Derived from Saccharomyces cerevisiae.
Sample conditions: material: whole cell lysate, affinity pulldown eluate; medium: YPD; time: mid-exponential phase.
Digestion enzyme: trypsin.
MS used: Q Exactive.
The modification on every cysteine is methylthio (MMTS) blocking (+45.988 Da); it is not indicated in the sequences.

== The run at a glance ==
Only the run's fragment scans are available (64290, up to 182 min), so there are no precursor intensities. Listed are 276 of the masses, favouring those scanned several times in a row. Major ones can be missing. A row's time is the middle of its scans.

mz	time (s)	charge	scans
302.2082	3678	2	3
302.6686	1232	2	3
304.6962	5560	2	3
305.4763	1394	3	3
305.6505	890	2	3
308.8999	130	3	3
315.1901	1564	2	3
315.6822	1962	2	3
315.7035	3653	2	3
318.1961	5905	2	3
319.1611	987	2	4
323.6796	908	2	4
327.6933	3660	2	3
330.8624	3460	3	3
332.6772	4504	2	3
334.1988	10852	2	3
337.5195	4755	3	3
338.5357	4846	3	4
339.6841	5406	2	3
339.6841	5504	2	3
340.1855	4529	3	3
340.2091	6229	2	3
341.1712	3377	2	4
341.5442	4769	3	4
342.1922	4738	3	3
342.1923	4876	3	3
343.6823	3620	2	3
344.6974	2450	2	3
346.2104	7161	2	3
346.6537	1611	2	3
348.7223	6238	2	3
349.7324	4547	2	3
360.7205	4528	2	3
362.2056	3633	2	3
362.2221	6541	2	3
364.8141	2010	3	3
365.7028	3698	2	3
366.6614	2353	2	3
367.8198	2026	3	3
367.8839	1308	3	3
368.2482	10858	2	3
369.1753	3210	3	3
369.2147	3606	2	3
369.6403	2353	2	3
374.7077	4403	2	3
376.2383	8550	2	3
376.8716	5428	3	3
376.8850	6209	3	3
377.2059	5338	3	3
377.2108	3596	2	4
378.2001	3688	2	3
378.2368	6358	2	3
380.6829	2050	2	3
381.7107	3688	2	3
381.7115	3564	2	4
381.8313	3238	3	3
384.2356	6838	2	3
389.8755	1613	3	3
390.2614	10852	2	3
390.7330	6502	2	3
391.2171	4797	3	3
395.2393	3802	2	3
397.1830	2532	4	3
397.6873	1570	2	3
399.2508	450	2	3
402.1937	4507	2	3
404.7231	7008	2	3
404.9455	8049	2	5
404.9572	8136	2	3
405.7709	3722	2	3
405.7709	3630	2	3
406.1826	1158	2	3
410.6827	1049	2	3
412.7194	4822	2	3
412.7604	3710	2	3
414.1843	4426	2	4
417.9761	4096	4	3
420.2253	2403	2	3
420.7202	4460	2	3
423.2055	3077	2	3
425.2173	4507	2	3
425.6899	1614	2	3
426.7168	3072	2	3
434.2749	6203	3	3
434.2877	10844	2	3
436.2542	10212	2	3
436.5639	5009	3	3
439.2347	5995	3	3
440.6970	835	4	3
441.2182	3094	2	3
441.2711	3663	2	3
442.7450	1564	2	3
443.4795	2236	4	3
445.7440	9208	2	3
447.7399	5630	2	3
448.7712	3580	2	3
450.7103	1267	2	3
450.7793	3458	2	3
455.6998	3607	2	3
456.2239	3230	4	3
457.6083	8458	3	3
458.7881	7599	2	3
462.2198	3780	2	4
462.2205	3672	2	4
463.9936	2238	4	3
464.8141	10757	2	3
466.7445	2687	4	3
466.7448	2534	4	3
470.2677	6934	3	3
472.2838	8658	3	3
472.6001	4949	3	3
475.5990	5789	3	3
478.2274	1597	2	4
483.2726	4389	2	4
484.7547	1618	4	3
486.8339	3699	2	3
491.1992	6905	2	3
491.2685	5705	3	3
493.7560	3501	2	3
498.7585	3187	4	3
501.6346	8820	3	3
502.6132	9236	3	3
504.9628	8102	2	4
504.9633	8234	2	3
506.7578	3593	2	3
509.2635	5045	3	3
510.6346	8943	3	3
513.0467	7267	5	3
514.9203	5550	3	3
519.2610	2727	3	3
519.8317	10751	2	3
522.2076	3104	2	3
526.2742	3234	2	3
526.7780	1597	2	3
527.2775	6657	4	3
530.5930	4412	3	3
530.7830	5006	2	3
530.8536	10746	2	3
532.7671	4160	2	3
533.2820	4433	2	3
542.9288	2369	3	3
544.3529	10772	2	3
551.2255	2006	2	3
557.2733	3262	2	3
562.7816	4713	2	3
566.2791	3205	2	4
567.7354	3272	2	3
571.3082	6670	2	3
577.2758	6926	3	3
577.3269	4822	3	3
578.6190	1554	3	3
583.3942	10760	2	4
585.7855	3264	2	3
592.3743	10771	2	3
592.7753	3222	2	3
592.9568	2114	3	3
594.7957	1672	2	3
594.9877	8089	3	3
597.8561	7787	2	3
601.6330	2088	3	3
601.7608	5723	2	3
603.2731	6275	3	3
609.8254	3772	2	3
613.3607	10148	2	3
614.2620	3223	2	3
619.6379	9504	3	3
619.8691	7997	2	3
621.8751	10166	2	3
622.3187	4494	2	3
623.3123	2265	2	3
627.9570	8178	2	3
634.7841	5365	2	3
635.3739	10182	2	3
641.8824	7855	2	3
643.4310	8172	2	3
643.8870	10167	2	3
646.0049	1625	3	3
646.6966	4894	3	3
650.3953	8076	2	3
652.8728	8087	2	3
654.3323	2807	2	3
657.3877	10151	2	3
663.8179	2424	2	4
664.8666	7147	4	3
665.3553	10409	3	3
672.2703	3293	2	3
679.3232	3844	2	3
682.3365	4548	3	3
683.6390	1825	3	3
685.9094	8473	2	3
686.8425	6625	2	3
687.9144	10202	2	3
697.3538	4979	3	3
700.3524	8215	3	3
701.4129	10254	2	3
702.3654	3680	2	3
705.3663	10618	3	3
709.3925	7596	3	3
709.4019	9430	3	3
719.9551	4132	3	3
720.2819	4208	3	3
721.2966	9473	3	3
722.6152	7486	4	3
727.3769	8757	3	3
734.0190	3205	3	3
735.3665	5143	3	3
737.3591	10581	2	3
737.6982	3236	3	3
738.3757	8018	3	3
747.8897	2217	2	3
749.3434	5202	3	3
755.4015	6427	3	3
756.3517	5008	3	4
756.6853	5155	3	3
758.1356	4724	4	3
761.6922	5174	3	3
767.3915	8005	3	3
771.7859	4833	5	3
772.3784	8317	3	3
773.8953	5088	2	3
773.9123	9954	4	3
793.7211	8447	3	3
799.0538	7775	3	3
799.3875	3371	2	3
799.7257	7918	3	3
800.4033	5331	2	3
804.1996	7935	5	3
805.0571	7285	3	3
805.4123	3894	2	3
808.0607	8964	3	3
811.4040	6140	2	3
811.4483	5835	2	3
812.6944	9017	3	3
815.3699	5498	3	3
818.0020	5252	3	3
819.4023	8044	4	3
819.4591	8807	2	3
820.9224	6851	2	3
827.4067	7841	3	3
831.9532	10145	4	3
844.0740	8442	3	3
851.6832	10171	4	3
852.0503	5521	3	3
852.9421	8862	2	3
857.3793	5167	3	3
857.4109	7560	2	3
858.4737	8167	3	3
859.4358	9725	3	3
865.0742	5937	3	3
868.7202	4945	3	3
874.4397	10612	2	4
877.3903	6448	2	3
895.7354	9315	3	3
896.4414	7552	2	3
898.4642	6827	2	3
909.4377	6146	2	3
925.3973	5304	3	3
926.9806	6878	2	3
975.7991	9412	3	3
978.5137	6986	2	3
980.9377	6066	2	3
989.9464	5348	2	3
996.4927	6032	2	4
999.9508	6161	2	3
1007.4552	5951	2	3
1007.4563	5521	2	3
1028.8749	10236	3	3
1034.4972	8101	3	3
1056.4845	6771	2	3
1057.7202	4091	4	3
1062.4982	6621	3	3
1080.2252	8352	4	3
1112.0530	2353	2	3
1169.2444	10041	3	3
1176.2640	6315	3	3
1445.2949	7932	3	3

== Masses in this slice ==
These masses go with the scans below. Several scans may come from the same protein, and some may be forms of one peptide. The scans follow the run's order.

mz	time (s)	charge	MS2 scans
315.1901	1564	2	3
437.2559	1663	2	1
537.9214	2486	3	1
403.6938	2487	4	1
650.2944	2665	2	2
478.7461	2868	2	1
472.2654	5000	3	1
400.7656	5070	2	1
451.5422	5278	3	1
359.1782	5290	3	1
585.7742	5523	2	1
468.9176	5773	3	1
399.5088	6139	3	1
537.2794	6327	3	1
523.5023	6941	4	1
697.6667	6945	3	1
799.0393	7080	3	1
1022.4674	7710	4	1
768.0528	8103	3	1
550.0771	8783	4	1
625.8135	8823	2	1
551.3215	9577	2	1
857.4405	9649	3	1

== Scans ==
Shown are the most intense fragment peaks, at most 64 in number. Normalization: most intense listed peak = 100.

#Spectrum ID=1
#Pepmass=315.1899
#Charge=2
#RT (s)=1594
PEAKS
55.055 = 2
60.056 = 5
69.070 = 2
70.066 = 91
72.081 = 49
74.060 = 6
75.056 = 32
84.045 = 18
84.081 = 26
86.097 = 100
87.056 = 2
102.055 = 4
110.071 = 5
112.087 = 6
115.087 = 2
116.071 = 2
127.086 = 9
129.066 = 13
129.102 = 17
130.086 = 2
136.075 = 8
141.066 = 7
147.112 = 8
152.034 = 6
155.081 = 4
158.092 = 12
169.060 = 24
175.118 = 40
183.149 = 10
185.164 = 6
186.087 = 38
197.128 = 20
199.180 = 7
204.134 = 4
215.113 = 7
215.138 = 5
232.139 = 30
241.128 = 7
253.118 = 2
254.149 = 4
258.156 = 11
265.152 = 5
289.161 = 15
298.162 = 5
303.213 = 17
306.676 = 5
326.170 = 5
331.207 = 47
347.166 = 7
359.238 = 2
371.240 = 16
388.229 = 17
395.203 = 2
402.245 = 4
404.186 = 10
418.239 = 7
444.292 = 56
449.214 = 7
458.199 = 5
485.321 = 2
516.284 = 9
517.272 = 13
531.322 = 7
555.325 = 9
Peak labels: none made
Top candidate: unassigned

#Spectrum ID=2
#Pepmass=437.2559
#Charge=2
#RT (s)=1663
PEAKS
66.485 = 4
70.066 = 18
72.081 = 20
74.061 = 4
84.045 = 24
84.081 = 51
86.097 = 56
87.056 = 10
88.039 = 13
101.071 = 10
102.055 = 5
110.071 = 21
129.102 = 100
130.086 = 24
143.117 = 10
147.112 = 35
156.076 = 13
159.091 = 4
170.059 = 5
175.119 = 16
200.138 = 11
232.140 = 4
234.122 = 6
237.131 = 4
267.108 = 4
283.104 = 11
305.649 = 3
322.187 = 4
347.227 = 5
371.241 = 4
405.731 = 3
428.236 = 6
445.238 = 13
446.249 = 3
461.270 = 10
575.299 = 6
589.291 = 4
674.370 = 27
Peak labels:
175.12: y1
322.19: y2
674.37: y5
200.14: b2
84.08: immonium K-NH3
110.07: immonium H
Top candidate: KASHKFR
Est. probability: 0.30
Other possibilities: none of these (0.70)

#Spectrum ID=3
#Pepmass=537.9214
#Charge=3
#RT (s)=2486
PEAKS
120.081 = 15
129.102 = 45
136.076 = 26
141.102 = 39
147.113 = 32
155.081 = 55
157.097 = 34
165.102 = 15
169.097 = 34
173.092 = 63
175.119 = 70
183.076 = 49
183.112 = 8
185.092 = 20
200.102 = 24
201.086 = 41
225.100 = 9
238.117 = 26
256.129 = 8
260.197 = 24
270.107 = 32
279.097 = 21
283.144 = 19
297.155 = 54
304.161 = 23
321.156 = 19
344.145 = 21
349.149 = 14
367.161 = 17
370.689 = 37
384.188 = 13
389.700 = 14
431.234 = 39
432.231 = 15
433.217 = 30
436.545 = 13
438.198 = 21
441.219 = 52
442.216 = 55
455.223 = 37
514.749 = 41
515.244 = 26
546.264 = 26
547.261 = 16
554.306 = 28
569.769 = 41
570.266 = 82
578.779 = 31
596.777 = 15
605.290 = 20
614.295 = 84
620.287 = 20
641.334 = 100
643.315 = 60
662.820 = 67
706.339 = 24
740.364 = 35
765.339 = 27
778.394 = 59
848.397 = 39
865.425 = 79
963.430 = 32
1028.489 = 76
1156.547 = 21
Peak labels:
175.12: y1
304.16: y2
441.22: y3
554.31: y4
641.33: y5
778.39: y6
389.70: y6 2+
865.43: y7
433.22: y7 2+
1028.49: y8
514.75: y8 2+
1156.55: y9
578.78: y9 2+
614.30: y10 2+
662.82: y11 2+
442.22: y11 3+
706.34: y12 2+
201.09: b2
848.40: y7-NH3
569.77: y9-H2O 2+
570.27: y9-NH3 2+
605.29: y10-H2O 2+
183.08: b2-H2O
270.11: b3-H2O
367.16: b4-H2O
438.20: b5-H2O
173.09: a2
141.10: int. PA-CO
157.10: int. SP-CO
169.10: int. PA
185.09: int. SP
200.10: int. AQ
225.10: int. SH
238.12: int. ASP-H2O
256.13: int. ASP
297.16: int. PAQ
384.19: int. SPAQ
136.08: immonium Y
Top candidate: EASPAQYSHSLHER
Est. probability: 0.99

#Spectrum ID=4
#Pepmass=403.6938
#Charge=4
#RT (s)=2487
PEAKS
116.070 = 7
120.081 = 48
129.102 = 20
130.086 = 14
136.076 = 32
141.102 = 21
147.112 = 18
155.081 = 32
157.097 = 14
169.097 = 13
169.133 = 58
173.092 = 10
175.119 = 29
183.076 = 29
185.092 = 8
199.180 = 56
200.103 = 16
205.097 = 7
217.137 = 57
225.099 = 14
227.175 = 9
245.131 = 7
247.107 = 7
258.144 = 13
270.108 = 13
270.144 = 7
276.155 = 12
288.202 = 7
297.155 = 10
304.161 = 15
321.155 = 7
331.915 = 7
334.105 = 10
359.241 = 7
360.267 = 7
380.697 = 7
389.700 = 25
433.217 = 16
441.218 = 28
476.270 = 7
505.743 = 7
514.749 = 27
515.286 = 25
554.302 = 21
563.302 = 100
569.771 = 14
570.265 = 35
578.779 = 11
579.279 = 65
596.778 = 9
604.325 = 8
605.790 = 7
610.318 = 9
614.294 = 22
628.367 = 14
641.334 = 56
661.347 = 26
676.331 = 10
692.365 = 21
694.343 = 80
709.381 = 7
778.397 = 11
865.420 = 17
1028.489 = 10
The same neutral mass as scan 3, in a different charge state and at about the same time. The peaks in common include scan 3's y6, y6 2+, y7, y7 2+, y8, y8 2+, y9 2+ and y10 2+.
Peak labels:
175.12: y1
304.16: y2
441.22: y3
554.30: y4
641.33: y5
778.40: y6
389.70: y6 2+
865.42: y7
433.22: y7 2+
1028.49: y8
514.75: y8 2+
578.78: y9 2+
614.29: y10 2+
331.92: y11 4+
380.70: y6-H2O 2+
505.74: y8-H2O 2+
569.77: y9-H2O 2+
570.27: y9-NH3 2+
605.79: y10-NH3 2+
183.08: b2-H2O
270.11: b3-H2O
173.09: a2
297.16: int. PAQ
136.08: immonium Y
Top candidate: EASPAQYSHSLHER
Est. probability: 0.99

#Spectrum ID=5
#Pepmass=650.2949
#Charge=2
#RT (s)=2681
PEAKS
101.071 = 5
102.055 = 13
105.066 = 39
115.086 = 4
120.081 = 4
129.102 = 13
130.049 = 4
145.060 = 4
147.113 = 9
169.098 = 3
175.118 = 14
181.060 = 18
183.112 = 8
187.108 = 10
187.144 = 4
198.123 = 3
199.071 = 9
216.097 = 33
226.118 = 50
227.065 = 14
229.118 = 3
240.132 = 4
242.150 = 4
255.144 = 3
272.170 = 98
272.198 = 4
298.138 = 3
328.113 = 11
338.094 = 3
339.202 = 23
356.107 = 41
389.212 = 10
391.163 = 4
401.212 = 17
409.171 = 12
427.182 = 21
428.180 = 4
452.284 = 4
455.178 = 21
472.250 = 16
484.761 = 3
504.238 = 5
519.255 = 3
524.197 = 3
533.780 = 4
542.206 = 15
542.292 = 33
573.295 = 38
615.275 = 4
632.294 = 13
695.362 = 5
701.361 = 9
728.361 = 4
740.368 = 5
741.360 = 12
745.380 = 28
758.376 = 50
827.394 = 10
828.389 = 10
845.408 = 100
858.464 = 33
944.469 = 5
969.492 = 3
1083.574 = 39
Peak labels:
175.12: y1
272.17: y2
401.21: y3
472.25: y4
573.30: y5
701.36: y6
758.38: y7
845.41: y8
944.47: y9
227.07: b2
356.11: b3
455.18: b4
542.21: b5
255.14: y2-NH3
740.37: y7-H2O
827.39: y8-H2O
338.09: b3-H2O
524.20: b5-H2O
199.07: a2
328.11: a3
427.18: a4
145.06: int. SG
169.10: int. VS-H2O
187.11: int. VS
229.12: int. EV
298.14: int. AEP
101.07: immonium Q
102.06: immonium E
Top candidate: [-17.0265]-QDEVSGQTAEPR
Est. probability: 0.99
Probable co-eluting peptide: SQPQIIQDNQK (2+), giving y1 147.11, b2 216.10, y3 389.21, y4 504.24, y5 632.29, y6 745.38, y7 858.46, y9 1083.57

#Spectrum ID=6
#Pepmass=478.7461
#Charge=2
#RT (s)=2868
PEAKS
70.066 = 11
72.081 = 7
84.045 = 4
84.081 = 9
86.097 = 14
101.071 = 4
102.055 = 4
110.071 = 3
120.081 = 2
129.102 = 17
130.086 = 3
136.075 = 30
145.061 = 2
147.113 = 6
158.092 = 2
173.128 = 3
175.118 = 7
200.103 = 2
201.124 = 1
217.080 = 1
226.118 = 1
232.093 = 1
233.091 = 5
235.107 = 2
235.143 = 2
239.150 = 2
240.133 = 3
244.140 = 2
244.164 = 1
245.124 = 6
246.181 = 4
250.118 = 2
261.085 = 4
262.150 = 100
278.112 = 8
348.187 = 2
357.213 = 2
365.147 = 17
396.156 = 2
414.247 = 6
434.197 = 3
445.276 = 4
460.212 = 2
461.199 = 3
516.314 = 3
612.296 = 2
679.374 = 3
Peak labels:
246.18: y2
445.28: y4
516.31: y5
679.37: y6
278.11: b2
357.21: y3-NH3
261.09: b2-NH3
250.12: a2
72.08: immonium V
84.05: immonium Q-NH3
84.08: immonium K-NH3
101.07: immonium Q
136.08: immonium Y
Top candidate: YNYAAQKV
Est. probability: 0.99

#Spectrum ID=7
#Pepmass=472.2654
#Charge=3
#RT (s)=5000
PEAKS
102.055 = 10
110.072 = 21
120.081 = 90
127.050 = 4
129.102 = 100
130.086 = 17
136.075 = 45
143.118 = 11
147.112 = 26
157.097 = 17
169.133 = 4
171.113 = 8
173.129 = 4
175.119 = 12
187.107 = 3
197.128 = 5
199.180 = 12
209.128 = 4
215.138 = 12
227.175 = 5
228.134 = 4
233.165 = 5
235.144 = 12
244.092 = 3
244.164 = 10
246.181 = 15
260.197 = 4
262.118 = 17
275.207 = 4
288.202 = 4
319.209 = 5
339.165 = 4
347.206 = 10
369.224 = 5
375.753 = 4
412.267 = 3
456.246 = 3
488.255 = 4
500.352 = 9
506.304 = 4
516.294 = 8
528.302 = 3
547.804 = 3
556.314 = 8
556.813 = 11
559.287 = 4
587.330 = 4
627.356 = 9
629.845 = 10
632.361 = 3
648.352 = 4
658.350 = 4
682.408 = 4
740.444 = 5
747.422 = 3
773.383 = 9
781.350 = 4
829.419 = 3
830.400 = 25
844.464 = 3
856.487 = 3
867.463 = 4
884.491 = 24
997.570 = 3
Peak labels:
147.11: y1
275.21: y2
412.27: y3
627.36: y5
740.44: y6
884.49: y8
997.57: y9
556.31: y11 2+
629.85: y12 2+
157.10: b2
130.09: y1-NH3
867.46: y8-NH3
547.80: y11-NH3 2+
129.10: a2
143.12: int. GL-CO
171.11: int. GL
197.13: int. LT-H2O
215.14: int. LT
228.13: int. GGL
262.12: int. FGG
110.07: immonium H
120.08: immonium F
556.81: y11 2+ M+1
Top candidate: GVFGGLGSLTNHKK
Est. probability: 0.99

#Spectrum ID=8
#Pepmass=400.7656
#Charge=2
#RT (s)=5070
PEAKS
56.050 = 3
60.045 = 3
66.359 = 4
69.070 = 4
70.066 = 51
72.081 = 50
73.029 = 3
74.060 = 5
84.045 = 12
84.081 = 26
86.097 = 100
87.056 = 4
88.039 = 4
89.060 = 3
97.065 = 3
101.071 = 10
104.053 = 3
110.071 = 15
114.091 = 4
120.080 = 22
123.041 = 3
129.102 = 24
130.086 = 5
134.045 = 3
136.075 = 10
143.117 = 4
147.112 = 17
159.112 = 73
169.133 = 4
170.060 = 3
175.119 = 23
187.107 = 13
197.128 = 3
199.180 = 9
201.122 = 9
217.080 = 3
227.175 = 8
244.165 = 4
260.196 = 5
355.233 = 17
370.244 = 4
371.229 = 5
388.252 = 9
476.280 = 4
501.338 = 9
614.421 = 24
Peak labels:
147.11: y1
260.20: y2
388.25: y3
501.34: y4
614.42: y5
187.11: b2
129.10: y1-H2O
130.09: y1-NH3
370.24: y3-H2O
371.23: y3-NH3
60.05: a1
159.11: a2
199.18: int. LI-CO
227.18: int. LI
355.23: int. LIQ
72.08: immonium V
84.05: immonium Q-NH3
84.08: immonium K-NH3
86.10: immonium L/I
101.07: immonium Q
Top candidate: SVLIQLK
Est. probability: 0.99

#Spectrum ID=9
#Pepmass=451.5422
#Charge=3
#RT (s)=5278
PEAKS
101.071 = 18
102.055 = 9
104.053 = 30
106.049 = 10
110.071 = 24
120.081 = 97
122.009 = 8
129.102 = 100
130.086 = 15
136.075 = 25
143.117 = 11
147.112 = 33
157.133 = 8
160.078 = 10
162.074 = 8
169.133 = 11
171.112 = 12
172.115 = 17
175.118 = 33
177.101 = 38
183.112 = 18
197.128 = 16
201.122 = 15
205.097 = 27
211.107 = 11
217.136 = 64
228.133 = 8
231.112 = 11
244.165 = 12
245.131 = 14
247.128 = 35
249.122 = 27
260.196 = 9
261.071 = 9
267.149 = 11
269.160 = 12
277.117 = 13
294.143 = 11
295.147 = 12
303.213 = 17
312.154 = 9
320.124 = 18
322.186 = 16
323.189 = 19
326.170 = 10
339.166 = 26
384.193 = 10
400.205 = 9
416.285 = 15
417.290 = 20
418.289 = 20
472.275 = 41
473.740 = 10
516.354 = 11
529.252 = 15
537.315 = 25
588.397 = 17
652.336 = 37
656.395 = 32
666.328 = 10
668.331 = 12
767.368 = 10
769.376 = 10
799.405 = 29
Peak labels:
175.12: y1
303.21: y2
537.32: y4
269.16: y4 2+
652.34: y5
799.41: y6
400.21: y6 2+
473.74: y7 2+
529.25: y8-H2O 2+
261.07: b2-NH3
122.01: a1
102.06: immonium E
120.08: immonium F
Top candidate: CKEFFDSFKR
Est. probability: 0.98

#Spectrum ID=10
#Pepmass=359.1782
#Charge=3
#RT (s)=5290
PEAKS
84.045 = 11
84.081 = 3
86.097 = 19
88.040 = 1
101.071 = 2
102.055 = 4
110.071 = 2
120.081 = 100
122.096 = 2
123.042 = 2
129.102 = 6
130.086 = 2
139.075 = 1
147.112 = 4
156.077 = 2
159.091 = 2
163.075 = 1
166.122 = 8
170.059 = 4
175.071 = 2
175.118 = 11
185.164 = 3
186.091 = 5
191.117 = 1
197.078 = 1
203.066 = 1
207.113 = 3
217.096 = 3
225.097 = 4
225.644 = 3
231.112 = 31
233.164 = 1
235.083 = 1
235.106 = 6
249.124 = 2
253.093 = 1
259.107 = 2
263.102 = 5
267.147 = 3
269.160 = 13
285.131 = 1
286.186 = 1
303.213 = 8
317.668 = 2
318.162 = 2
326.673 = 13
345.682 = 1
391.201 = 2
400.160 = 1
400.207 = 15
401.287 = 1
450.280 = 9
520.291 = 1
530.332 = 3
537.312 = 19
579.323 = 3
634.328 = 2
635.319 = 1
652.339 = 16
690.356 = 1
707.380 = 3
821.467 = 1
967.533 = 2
Compared with scan 9, the neutral mass is about 277.09 Da lighter. Recurring here: scan 9's y1, y2, y4, y4 2+, y5 and y6 2+.
Peak labels:
175.12: y1
303.21: y2
450.28: y3
225.64: y3 2+
537.31: y4
269.16: y4 2+
652.34: y5
326.67: y5 2+
400.21: y6 2+
286.19: y2-NH3
520.29: y4-NH3
634.33: y5-H2O
317.67: y5-H2O 2+
318.16: y5-NH3 2+
391.20: y6-H2O 2+
259.11: b2-H2O
102.06: a1
249.12: a2
175.07: int. DS-CO
203.07: int. DS
207.11: int. SF-CO
217.10: int. SF-H2O
235.11: int. SF
263.10: int. FD
84.05: immonium E-H2O
84.08: immonium K-NH3
88.04: immonium D
120.08: immonium F
Top candidate: EFFDSFKR
Est. probability: 0.99

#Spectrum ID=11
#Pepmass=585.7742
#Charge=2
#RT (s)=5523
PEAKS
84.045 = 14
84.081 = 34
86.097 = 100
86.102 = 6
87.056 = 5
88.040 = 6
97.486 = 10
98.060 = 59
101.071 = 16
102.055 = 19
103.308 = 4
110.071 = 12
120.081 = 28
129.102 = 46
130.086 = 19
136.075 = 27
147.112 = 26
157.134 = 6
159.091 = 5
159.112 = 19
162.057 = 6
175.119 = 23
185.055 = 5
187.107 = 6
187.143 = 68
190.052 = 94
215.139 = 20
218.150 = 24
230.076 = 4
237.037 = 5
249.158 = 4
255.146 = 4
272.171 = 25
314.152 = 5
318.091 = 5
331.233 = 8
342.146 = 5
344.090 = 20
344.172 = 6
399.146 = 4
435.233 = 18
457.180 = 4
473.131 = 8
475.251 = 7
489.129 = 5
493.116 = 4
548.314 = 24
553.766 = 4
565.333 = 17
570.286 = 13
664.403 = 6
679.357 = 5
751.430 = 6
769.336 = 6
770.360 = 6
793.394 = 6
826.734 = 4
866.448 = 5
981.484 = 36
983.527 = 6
Peak labels:
147.11: y1
218.15: y2
331.23: y3
565.33: y5
664.40: y6
751.43: y7
866.45: y8
981.48: y9
190.05: b1
129.10: y1-H2O
130.09: y1-NH3
489.13: b4-H2O
162.06: a1
553.77: precursor-CH4SO 2+
159.11: int. SV-CO
187.11: int. SV
318.09: int. DDS
84.08: immonium K-NH3
86.10: immonium L/I
88.04: immonium D
120.08: immonium F
Top candidate: [+42.0106]-M[+15.9949]DDSVSFIAK
Est. probability: 0.90

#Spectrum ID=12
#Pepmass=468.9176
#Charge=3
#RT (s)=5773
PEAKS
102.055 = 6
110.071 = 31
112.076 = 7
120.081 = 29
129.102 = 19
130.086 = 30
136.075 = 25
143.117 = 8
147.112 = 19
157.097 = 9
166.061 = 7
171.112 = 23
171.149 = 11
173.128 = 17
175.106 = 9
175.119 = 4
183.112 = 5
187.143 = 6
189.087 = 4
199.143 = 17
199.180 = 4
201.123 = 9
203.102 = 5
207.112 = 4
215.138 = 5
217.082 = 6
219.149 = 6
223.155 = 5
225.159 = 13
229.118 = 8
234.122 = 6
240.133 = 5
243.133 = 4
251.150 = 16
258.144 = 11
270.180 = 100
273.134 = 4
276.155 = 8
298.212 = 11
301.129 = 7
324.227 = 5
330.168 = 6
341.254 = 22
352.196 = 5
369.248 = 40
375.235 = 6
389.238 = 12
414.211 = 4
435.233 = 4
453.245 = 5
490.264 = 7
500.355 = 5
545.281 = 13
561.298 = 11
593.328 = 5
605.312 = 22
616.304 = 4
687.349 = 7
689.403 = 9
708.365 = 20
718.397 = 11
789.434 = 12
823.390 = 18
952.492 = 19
Peak labels:
147.11: y1
276.16: y2
389.24: y3
605.31: y5
718.40: y6
789.43: y7
952.49: y8
545.28: y9 2+
203.10: b2
453.25: b4
616.30: b5
687.35: b6
129.10: y1-H2O
130.09: y1-NH3
258.14: y2-H2O
435.23: b4-H2O
175.11: a2
330.17: int. LSE
352.20: int. TLH
414.21: int. LHY
102.06: immonium E
110.07: immonium H
136.08: immonium Y
Top candidate: TTLHYALSELEK
Est. probability: 0.99

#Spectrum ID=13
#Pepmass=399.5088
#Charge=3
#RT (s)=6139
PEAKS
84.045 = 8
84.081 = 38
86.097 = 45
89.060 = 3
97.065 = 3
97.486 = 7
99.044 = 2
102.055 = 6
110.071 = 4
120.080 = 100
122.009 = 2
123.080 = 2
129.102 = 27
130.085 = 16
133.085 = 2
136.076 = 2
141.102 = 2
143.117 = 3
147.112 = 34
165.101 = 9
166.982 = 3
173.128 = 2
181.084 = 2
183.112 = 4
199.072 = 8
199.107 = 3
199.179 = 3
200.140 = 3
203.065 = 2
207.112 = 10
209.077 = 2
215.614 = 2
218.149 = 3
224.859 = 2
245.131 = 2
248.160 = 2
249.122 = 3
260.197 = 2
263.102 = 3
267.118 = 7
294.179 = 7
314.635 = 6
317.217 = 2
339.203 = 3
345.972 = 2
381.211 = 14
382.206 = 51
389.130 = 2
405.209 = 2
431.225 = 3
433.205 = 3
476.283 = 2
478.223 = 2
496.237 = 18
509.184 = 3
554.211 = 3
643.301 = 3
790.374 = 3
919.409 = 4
Relative to scan 9, the neutral mass is about 156.10 Da lighter. Shifted by that mass: that scan's y2 to 147.11 (y1 here), y4 to 381.21 (y3 here), y5 to 496.24 (y4 here), y6 to 643.30 (y5 here).
Peak labels:
147.11: y1
294.18: y2
381.21: y3
496.24: y4
643.30: y5
790.37: y6
919.41: y7
554.21: b4
129.10: y1-H2O
130.09: y1-NH3
478.22: y4-H2O
389.13: b3-H2O
122.01: a1
203.07: int. DS
263.10: int. FD
405.21: int. KEF
84.05: immonium E-H2O
84.08: immonium K-NH3
102.06: immonium E
120.08: immonium F
Top candidate: CKEFFDSFK
Est. probability: 0.99

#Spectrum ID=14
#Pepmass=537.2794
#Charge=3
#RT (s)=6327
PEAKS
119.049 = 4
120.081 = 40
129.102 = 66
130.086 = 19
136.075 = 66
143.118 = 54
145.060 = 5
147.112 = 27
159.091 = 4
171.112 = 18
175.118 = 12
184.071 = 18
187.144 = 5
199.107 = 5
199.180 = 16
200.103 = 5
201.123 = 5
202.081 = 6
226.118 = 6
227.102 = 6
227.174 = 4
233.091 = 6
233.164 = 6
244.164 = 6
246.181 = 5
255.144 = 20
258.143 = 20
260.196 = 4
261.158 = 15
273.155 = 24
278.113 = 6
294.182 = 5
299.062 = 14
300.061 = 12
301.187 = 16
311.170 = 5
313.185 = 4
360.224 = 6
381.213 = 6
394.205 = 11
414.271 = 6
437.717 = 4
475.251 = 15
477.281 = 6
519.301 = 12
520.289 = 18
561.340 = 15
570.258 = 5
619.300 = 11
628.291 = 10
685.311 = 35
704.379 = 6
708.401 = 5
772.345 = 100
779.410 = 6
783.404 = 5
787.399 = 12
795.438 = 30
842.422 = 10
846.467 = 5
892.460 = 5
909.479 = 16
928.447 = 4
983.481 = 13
Peak labels: none made
Top candidate: unassigned

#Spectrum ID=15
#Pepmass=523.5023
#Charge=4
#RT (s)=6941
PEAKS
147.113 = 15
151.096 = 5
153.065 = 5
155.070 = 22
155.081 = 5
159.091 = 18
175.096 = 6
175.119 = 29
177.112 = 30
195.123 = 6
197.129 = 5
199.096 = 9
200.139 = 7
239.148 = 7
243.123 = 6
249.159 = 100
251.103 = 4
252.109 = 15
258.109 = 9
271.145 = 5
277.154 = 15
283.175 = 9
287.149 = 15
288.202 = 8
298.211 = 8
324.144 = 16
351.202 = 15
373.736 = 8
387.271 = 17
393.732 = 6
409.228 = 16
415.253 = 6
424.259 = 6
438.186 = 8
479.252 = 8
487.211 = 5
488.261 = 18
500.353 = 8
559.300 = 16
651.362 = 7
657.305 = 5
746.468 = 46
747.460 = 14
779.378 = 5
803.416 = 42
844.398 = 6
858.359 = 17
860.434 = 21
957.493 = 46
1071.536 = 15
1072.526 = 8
Peak labels:
147.11: y1
351.20: y3
488.26: y4
559.30: y5
803.42: y7
860.43: y8
957.49: y9
479.25: y9 2+
1071.54: y10
779.38: y13 2+
277.15: b2
249.16: a2
155.08: int. PG
252.11: int. HN
258.11: int. GAE
324.14: int. WH
438.19: int. WHN
487.21: int. YWH
159.09: immonium W
Top candidate: YIGAEYWHNPGPFAHGFK
Est. probability: 0.99

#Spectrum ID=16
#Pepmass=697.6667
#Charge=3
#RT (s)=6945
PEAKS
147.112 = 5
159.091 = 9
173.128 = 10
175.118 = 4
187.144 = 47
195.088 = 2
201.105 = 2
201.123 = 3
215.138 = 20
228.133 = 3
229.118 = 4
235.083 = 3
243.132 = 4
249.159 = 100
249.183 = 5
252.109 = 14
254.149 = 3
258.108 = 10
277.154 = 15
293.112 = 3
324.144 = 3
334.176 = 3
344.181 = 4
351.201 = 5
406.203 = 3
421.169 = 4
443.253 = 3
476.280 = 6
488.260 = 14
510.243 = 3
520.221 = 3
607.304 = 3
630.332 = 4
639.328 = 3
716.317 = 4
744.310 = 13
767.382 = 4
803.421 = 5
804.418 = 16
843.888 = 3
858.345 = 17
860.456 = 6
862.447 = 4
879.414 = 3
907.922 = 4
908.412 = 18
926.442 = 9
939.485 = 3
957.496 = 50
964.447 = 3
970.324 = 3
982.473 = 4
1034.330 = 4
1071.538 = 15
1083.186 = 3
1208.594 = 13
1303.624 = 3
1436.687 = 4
Same neutral mass as scan 15, at another charge and at about the same time. Recurring here: scan 15's b2, y1, y3, y4, y7, y9 and y10.
Peak labels:
147.11: y1
351.20: y3
488.26: y4
803.42: y7
957.50: y9
1071.54: y10
1208.59: y11
843.89: y14 2+
879.41: y15 2+
907.92: y16 2+
964.45: y17 2+
277.15: b2
334.18: b3
249.16: a2
195.09: int. HG
252.11: int. HN
258.11: int. GAE
293.11: int. EY
324.14: int. WH
421.17: int. GAEY
510.24: int. PFAHG
159.09: immonium W
Top candidate: YIGAEYWHNPGPFAHGFK
Est. probability: 0.99

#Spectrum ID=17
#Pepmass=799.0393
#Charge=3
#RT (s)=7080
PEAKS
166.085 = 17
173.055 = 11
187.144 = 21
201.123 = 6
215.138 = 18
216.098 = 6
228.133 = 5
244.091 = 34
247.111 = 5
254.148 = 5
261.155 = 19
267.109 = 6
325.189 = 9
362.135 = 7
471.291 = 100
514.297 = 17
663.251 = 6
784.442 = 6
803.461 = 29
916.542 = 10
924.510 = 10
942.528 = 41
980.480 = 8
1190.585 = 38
Peak labels:
261.16: y2
471.29: y4
784.44: y7
942.53: y9
247.11: b2
362.14: b3
663.25: b5
924.51: y9-H2O
187.14: int. TI-CO
215.14: int. TI
228.13: int. LN
325.19: int. PLN
Top candidate: VM[+15.9949]DWDSTSADDTIGTAEIPLNK
Est. probability: 0.90

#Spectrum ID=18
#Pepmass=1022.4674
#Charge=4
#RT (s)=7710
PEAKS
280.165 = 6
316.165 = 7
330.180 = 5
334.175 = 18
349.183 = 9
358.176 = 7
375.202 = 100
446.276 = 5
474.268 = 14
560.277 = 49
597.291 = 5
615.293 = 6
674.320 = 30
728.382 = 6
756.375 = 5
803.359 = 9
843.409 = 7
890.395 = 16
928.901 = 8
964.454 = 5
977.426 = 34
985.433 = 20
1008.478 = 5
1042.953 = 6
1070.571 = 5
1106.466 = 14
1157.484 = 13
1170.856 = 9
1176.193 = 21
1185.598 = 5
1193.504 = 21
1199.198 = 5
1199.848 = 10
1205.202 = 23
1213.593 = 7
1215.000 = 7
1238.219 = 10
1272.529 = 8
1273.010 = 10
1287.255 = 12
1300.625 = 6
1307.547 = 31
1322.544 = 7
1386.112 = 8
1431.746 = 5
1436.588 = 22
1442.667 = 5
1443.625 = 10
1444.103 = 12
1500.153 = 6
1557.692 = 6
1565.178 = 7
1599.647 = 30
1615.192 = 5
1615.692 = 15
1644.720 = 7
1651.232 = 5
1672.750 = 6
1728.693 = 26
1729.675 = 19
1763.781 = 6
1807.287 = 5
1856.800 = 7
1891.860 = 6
Peak labels:
349.18: y3
560.28: y5
674.32: y6
803.36: y7
890.40: y8
977.43: y9
1106.47: y10
1193.50: y11
1307.55: y12
1436.59: y13
1599.65: y14
1728.69: y15
1856.80: y16
928.90: y16 2+
985.43: y17 2+
1042.95: y18 2+
1157.48: y20 2+
1215.00: y21 2+
1272.53: y22 2+
1386.11: y24 2+
1443.63: y25 2+
1500.15: y26 2+
1615.19: y28 2+
1763.78: y31 2+
1176.19: y31 3+
1807.29: y32 2+
1205.20: y32 3+
1238.22: y33 3+
1287.26: y34 3+
375.20: b3
474.27: b4
358.18: b3-NH3
446.28: a4
316.17: int. FVS-H2O
334.18: int. FVS
1615.69: y28 2+ M+1
Top candidate: NIFVSPSLTEIDKVDDNDDLKEYENSESSENPNSSR
Est. probability: 0.99

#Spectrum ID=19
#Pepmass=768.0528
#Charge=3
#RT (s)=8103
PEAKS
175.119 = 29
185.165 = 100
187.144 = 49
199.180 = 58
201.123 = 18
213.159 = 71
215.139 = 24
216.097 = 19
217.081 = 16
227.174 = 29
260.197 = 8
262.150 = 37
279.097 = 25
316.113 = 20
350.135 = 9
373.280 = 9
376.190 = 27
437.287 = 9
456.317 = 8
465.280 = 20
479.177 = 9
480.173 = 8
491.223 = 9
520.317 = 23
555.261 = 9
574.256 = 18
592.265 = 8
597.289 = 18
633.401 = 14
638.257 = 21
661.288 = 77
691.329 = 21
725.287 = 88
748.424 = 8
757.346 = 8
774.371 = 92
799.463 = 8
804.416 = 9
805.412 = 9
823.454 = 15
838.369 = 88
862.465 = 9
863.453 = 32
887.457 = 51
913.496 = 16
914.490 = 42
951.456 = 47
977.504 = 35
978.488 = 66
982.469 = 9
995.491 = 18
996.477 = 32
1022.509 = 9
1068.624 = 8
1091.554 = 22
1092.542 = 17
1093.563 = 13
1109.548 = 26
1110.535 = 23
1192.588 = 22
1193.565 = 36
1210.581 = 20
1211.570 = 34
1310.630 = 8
Peak labels: none made
Top candidate: no peptide assigned
A peptide near this m/z would explain some peaks: VLYDAEISQIHQSVTDTNVILSM[+15.9949]DNSR (4+), giving y1 175.12, b2 213.16, y2 262.15, y4 491.22, y5 638.26, b6 691.33, y6 725.29, b7 804.42, y7 838.37, y8 951.46

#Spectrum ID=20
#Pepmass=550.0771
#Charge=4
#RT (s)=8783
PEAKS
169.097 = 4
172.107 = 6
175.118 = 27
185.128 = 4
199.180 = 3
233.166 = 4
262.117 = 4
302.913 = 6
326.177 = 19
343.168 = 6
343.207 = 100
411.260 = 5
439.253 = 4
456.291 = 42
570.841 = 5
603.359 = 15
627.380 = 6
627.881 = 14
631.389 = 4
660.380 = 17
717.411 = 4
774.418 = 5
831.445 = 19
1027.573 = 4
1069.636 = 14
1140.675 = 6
Peak labels:
175.12: y1
343.21: y3
172.11: y3 2+
456.29: y4
603.36: y5
660.38: y6
774.42: y8
831.45: y9
631.39: b5
1069.64: b9
627.38: b11 2+
326.18: y3-NH3
169.10: int. PA
185.13: int. IA
262.12: int. NF
439.25: int. PDLI
Top candidate: IKNFKPDLIIAIGGGGFIPAR
Est. probability: 0.98

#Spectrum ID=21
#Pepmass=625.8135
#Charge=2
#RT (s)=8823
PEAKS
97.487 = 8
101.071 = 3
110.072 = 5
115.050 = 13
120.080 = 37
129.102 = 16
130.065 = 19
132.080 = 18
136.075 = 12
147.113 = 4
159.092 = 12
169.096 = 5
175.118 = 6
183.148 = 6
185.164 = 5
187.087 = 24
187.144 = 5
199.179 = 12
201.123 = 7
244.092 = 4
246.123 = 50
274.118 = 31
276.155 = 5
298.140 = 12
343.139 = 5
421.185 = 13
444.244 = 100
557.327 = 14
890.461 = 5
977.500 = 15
Peak labels:
147.11: y1
276.16: y2
444.24: y4
557.33: y5
977.50: y8
274.12: b2
129.10: y1-H2O
343.14: b3-H2O
246.12: a2
169.10: int. PA
298.14: int. PAE
421.19: int. WSF
120.08: immonium F
159.09: immonium W
Top candidate: SWSFWIPAEK
Est. probability: 0.99

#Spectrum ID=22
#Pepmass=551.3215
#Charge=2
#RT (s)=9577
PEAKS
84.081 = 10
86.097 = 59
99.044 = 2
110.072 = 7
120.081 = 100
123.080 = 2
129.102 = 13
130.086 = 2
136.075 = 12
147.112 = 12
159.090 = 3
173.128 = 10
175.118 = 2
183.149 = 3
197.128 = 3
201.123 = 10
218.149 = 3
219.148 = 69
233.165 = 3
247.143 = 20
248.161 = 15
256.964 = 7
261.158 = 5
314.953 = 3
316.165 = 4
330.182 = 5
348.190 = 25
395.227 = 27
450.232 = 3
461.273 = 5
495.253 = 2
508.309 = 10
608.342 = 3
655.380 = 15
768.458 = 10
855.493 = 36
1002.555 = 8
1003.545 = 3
Peak labels:
147.11: y1
248.16: y2
395.23: y3
508.31: y4
655.38: y5
768.46: y6
855.49: y7
1002.56: y8
247.14: b2
129.10: y1-H2O
130.09: y1-NH3
316.17: b3-H2O
219.15: a2
173.13: int. SL-CO
201.12: int. SL
233.17: int. LF-CO
261.16: int. LF
330.18: int. FSL-H2O
348.19: int. FSL
461.27: int. SLFL
495.25: int. FSLF
84.08: immonium K-NH3
86.10: immonium L/I
120.08: immonium F
Top candidate: VFSLFLFTK
Est. probability: 0.99

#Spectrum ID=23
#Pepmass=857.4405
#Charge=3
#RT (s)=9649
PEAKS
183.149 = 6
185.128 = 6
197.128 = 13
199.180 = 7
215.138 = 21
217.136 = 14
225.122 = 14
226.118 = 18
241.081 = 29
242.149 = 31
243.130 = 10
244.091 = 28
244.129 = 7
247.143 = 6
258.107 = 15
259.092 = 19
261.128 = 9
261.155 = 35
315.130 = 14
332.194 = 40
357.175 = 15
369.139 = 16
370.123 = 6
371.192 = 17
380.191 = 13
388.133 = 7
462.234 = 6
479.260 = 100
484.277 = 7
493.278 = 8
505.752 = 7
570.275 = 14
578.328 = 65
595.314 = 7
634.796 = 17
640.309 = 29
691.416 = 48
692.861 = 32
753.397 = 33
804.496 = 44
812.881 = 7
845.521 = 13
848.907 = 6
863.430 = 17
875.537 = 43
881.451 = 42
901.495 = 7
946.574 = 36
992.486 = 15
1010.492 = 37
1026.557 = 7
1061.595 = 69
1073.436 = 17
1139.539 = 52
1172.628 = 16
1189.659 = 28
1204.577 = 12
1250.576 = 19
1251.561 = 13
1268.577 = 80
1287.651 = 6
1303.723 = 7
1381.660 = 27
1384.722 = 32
Peak labels:
261.16: y2
332.19: y3
479.26: y4
578.33: y5
691.42: y6
804.50: y7
875.54: y8
946.57: y9
1061.60: y10
1189.66: y11
243.13: b2
380.19: b3
493.28: b4
247.14: b4 2+
640.31: b5
753.40: b6
881.45: b7
1010.49: b8
505.75: b8 2+
1139.54: b9
570.28: b9 2+
1268.58: b10
634.80: b10 2+
1381.66: b11
812.88: b13 2+
244.13: y2-NH3
462.23: y4-NH3
1172.63: y11-NH3
225.12: b2-H2O
863.43: b7-H2O
992.49: b8-H2O
1204.58: b10-CH4SO
1250.58: b10-H2O
1251.56: b10-NH3
215.14: a2
185.13: int. AL
241.08: int. EE-H2O
242.15: int. LQ
244.09: int. QD
258.11: int. QE
259.09: int. EE
261.13: int. LM[+15.9949]
315.13: int. QDA
357.18: int. LQD
370.12: int. EEE-H2O
371.19: int. LQE
388.13: int. EEE
Top candidate: ELHLM[+15.9949]LQEEELQDAALLVFANK
Est. probability: 0.99

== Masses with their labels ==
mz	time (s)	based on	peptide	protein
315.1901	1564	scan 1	unassigned	-
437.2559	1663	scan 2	KASHKFR (only a guess)	MIC60, if the peptide is right
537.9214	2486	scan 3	EASPAQYSHSLHER	TAT1
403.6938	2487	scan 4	EASPAQYSHSLHER	TAT1
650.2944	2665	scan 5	[-17.0265]-QDEVSGQTAEPR	TAT1
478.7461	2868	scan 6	YNYAAQKV	YDL124W
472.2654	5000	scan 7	GVFGGLGSLTNHKK	TCB1
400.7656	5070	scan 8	SVLIQLK	ASG1
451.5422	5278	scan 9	CKEFFDSFKR	TAT1
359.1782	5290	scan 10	EFFDSFKR	TAT1
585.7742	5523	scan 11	[+42.0106]-M[+15.9949]DDSVSFIAK	TAT1
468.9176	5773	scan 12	TTLHYALSELEK	HPT1
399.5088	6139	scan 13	CKEFFDSFK	TAT1
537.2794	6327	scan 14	unassigned	-
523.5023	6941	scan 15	YIGAEYWHNPGPFAHGFK	TAT1
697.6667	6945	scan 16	YIGAEYWHNPGPFAHGFK	TAT1
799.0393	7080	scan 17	VM[+15.9949]DWDSTSADDTIGTAEIPLNK	TCB1
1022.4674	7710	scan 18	NIFVSPSLTEIDKVDDNDDLKEYENSESSENPNSSR	TAT1
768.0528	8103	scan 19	unassigned	-
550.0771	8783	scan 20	IKNFKPDLIIAIGGGGFIPAR	HPT1
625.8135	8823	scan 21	SWSFWIPAEK	TAT1
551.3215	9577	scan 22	VFSLFLFTK	MIC60
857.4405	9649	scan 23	ELHLM[+15.9949]LQEEELQDAALLVFANK	ARL1

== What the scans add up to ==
- Scans 3, 4, 5, 9, 10, 11, 13, 15, 16, 18 and 21: 9 peptides of Valine/tyrosine/tryptophan amino-acid permease 1 (TAT1, P38085). These scans cover residues 1-24, 40-51, 63-72, 264-281, 554-563 and 571-606 of its 619 residues.
- Scans 7 and 17: 2 peptides of Tricalbin-1 (TCB1, Q12466). These scans cover residues 1062-1083 and 1162-1175 of its 1186 residues.
- Scans 12 and 20: 2 peptides of Hypoxanthine-guanine phosphoribosyltransferase (HPT1, Q04178). These scans cover residues 25-45 and 117-128 of its 221 residues.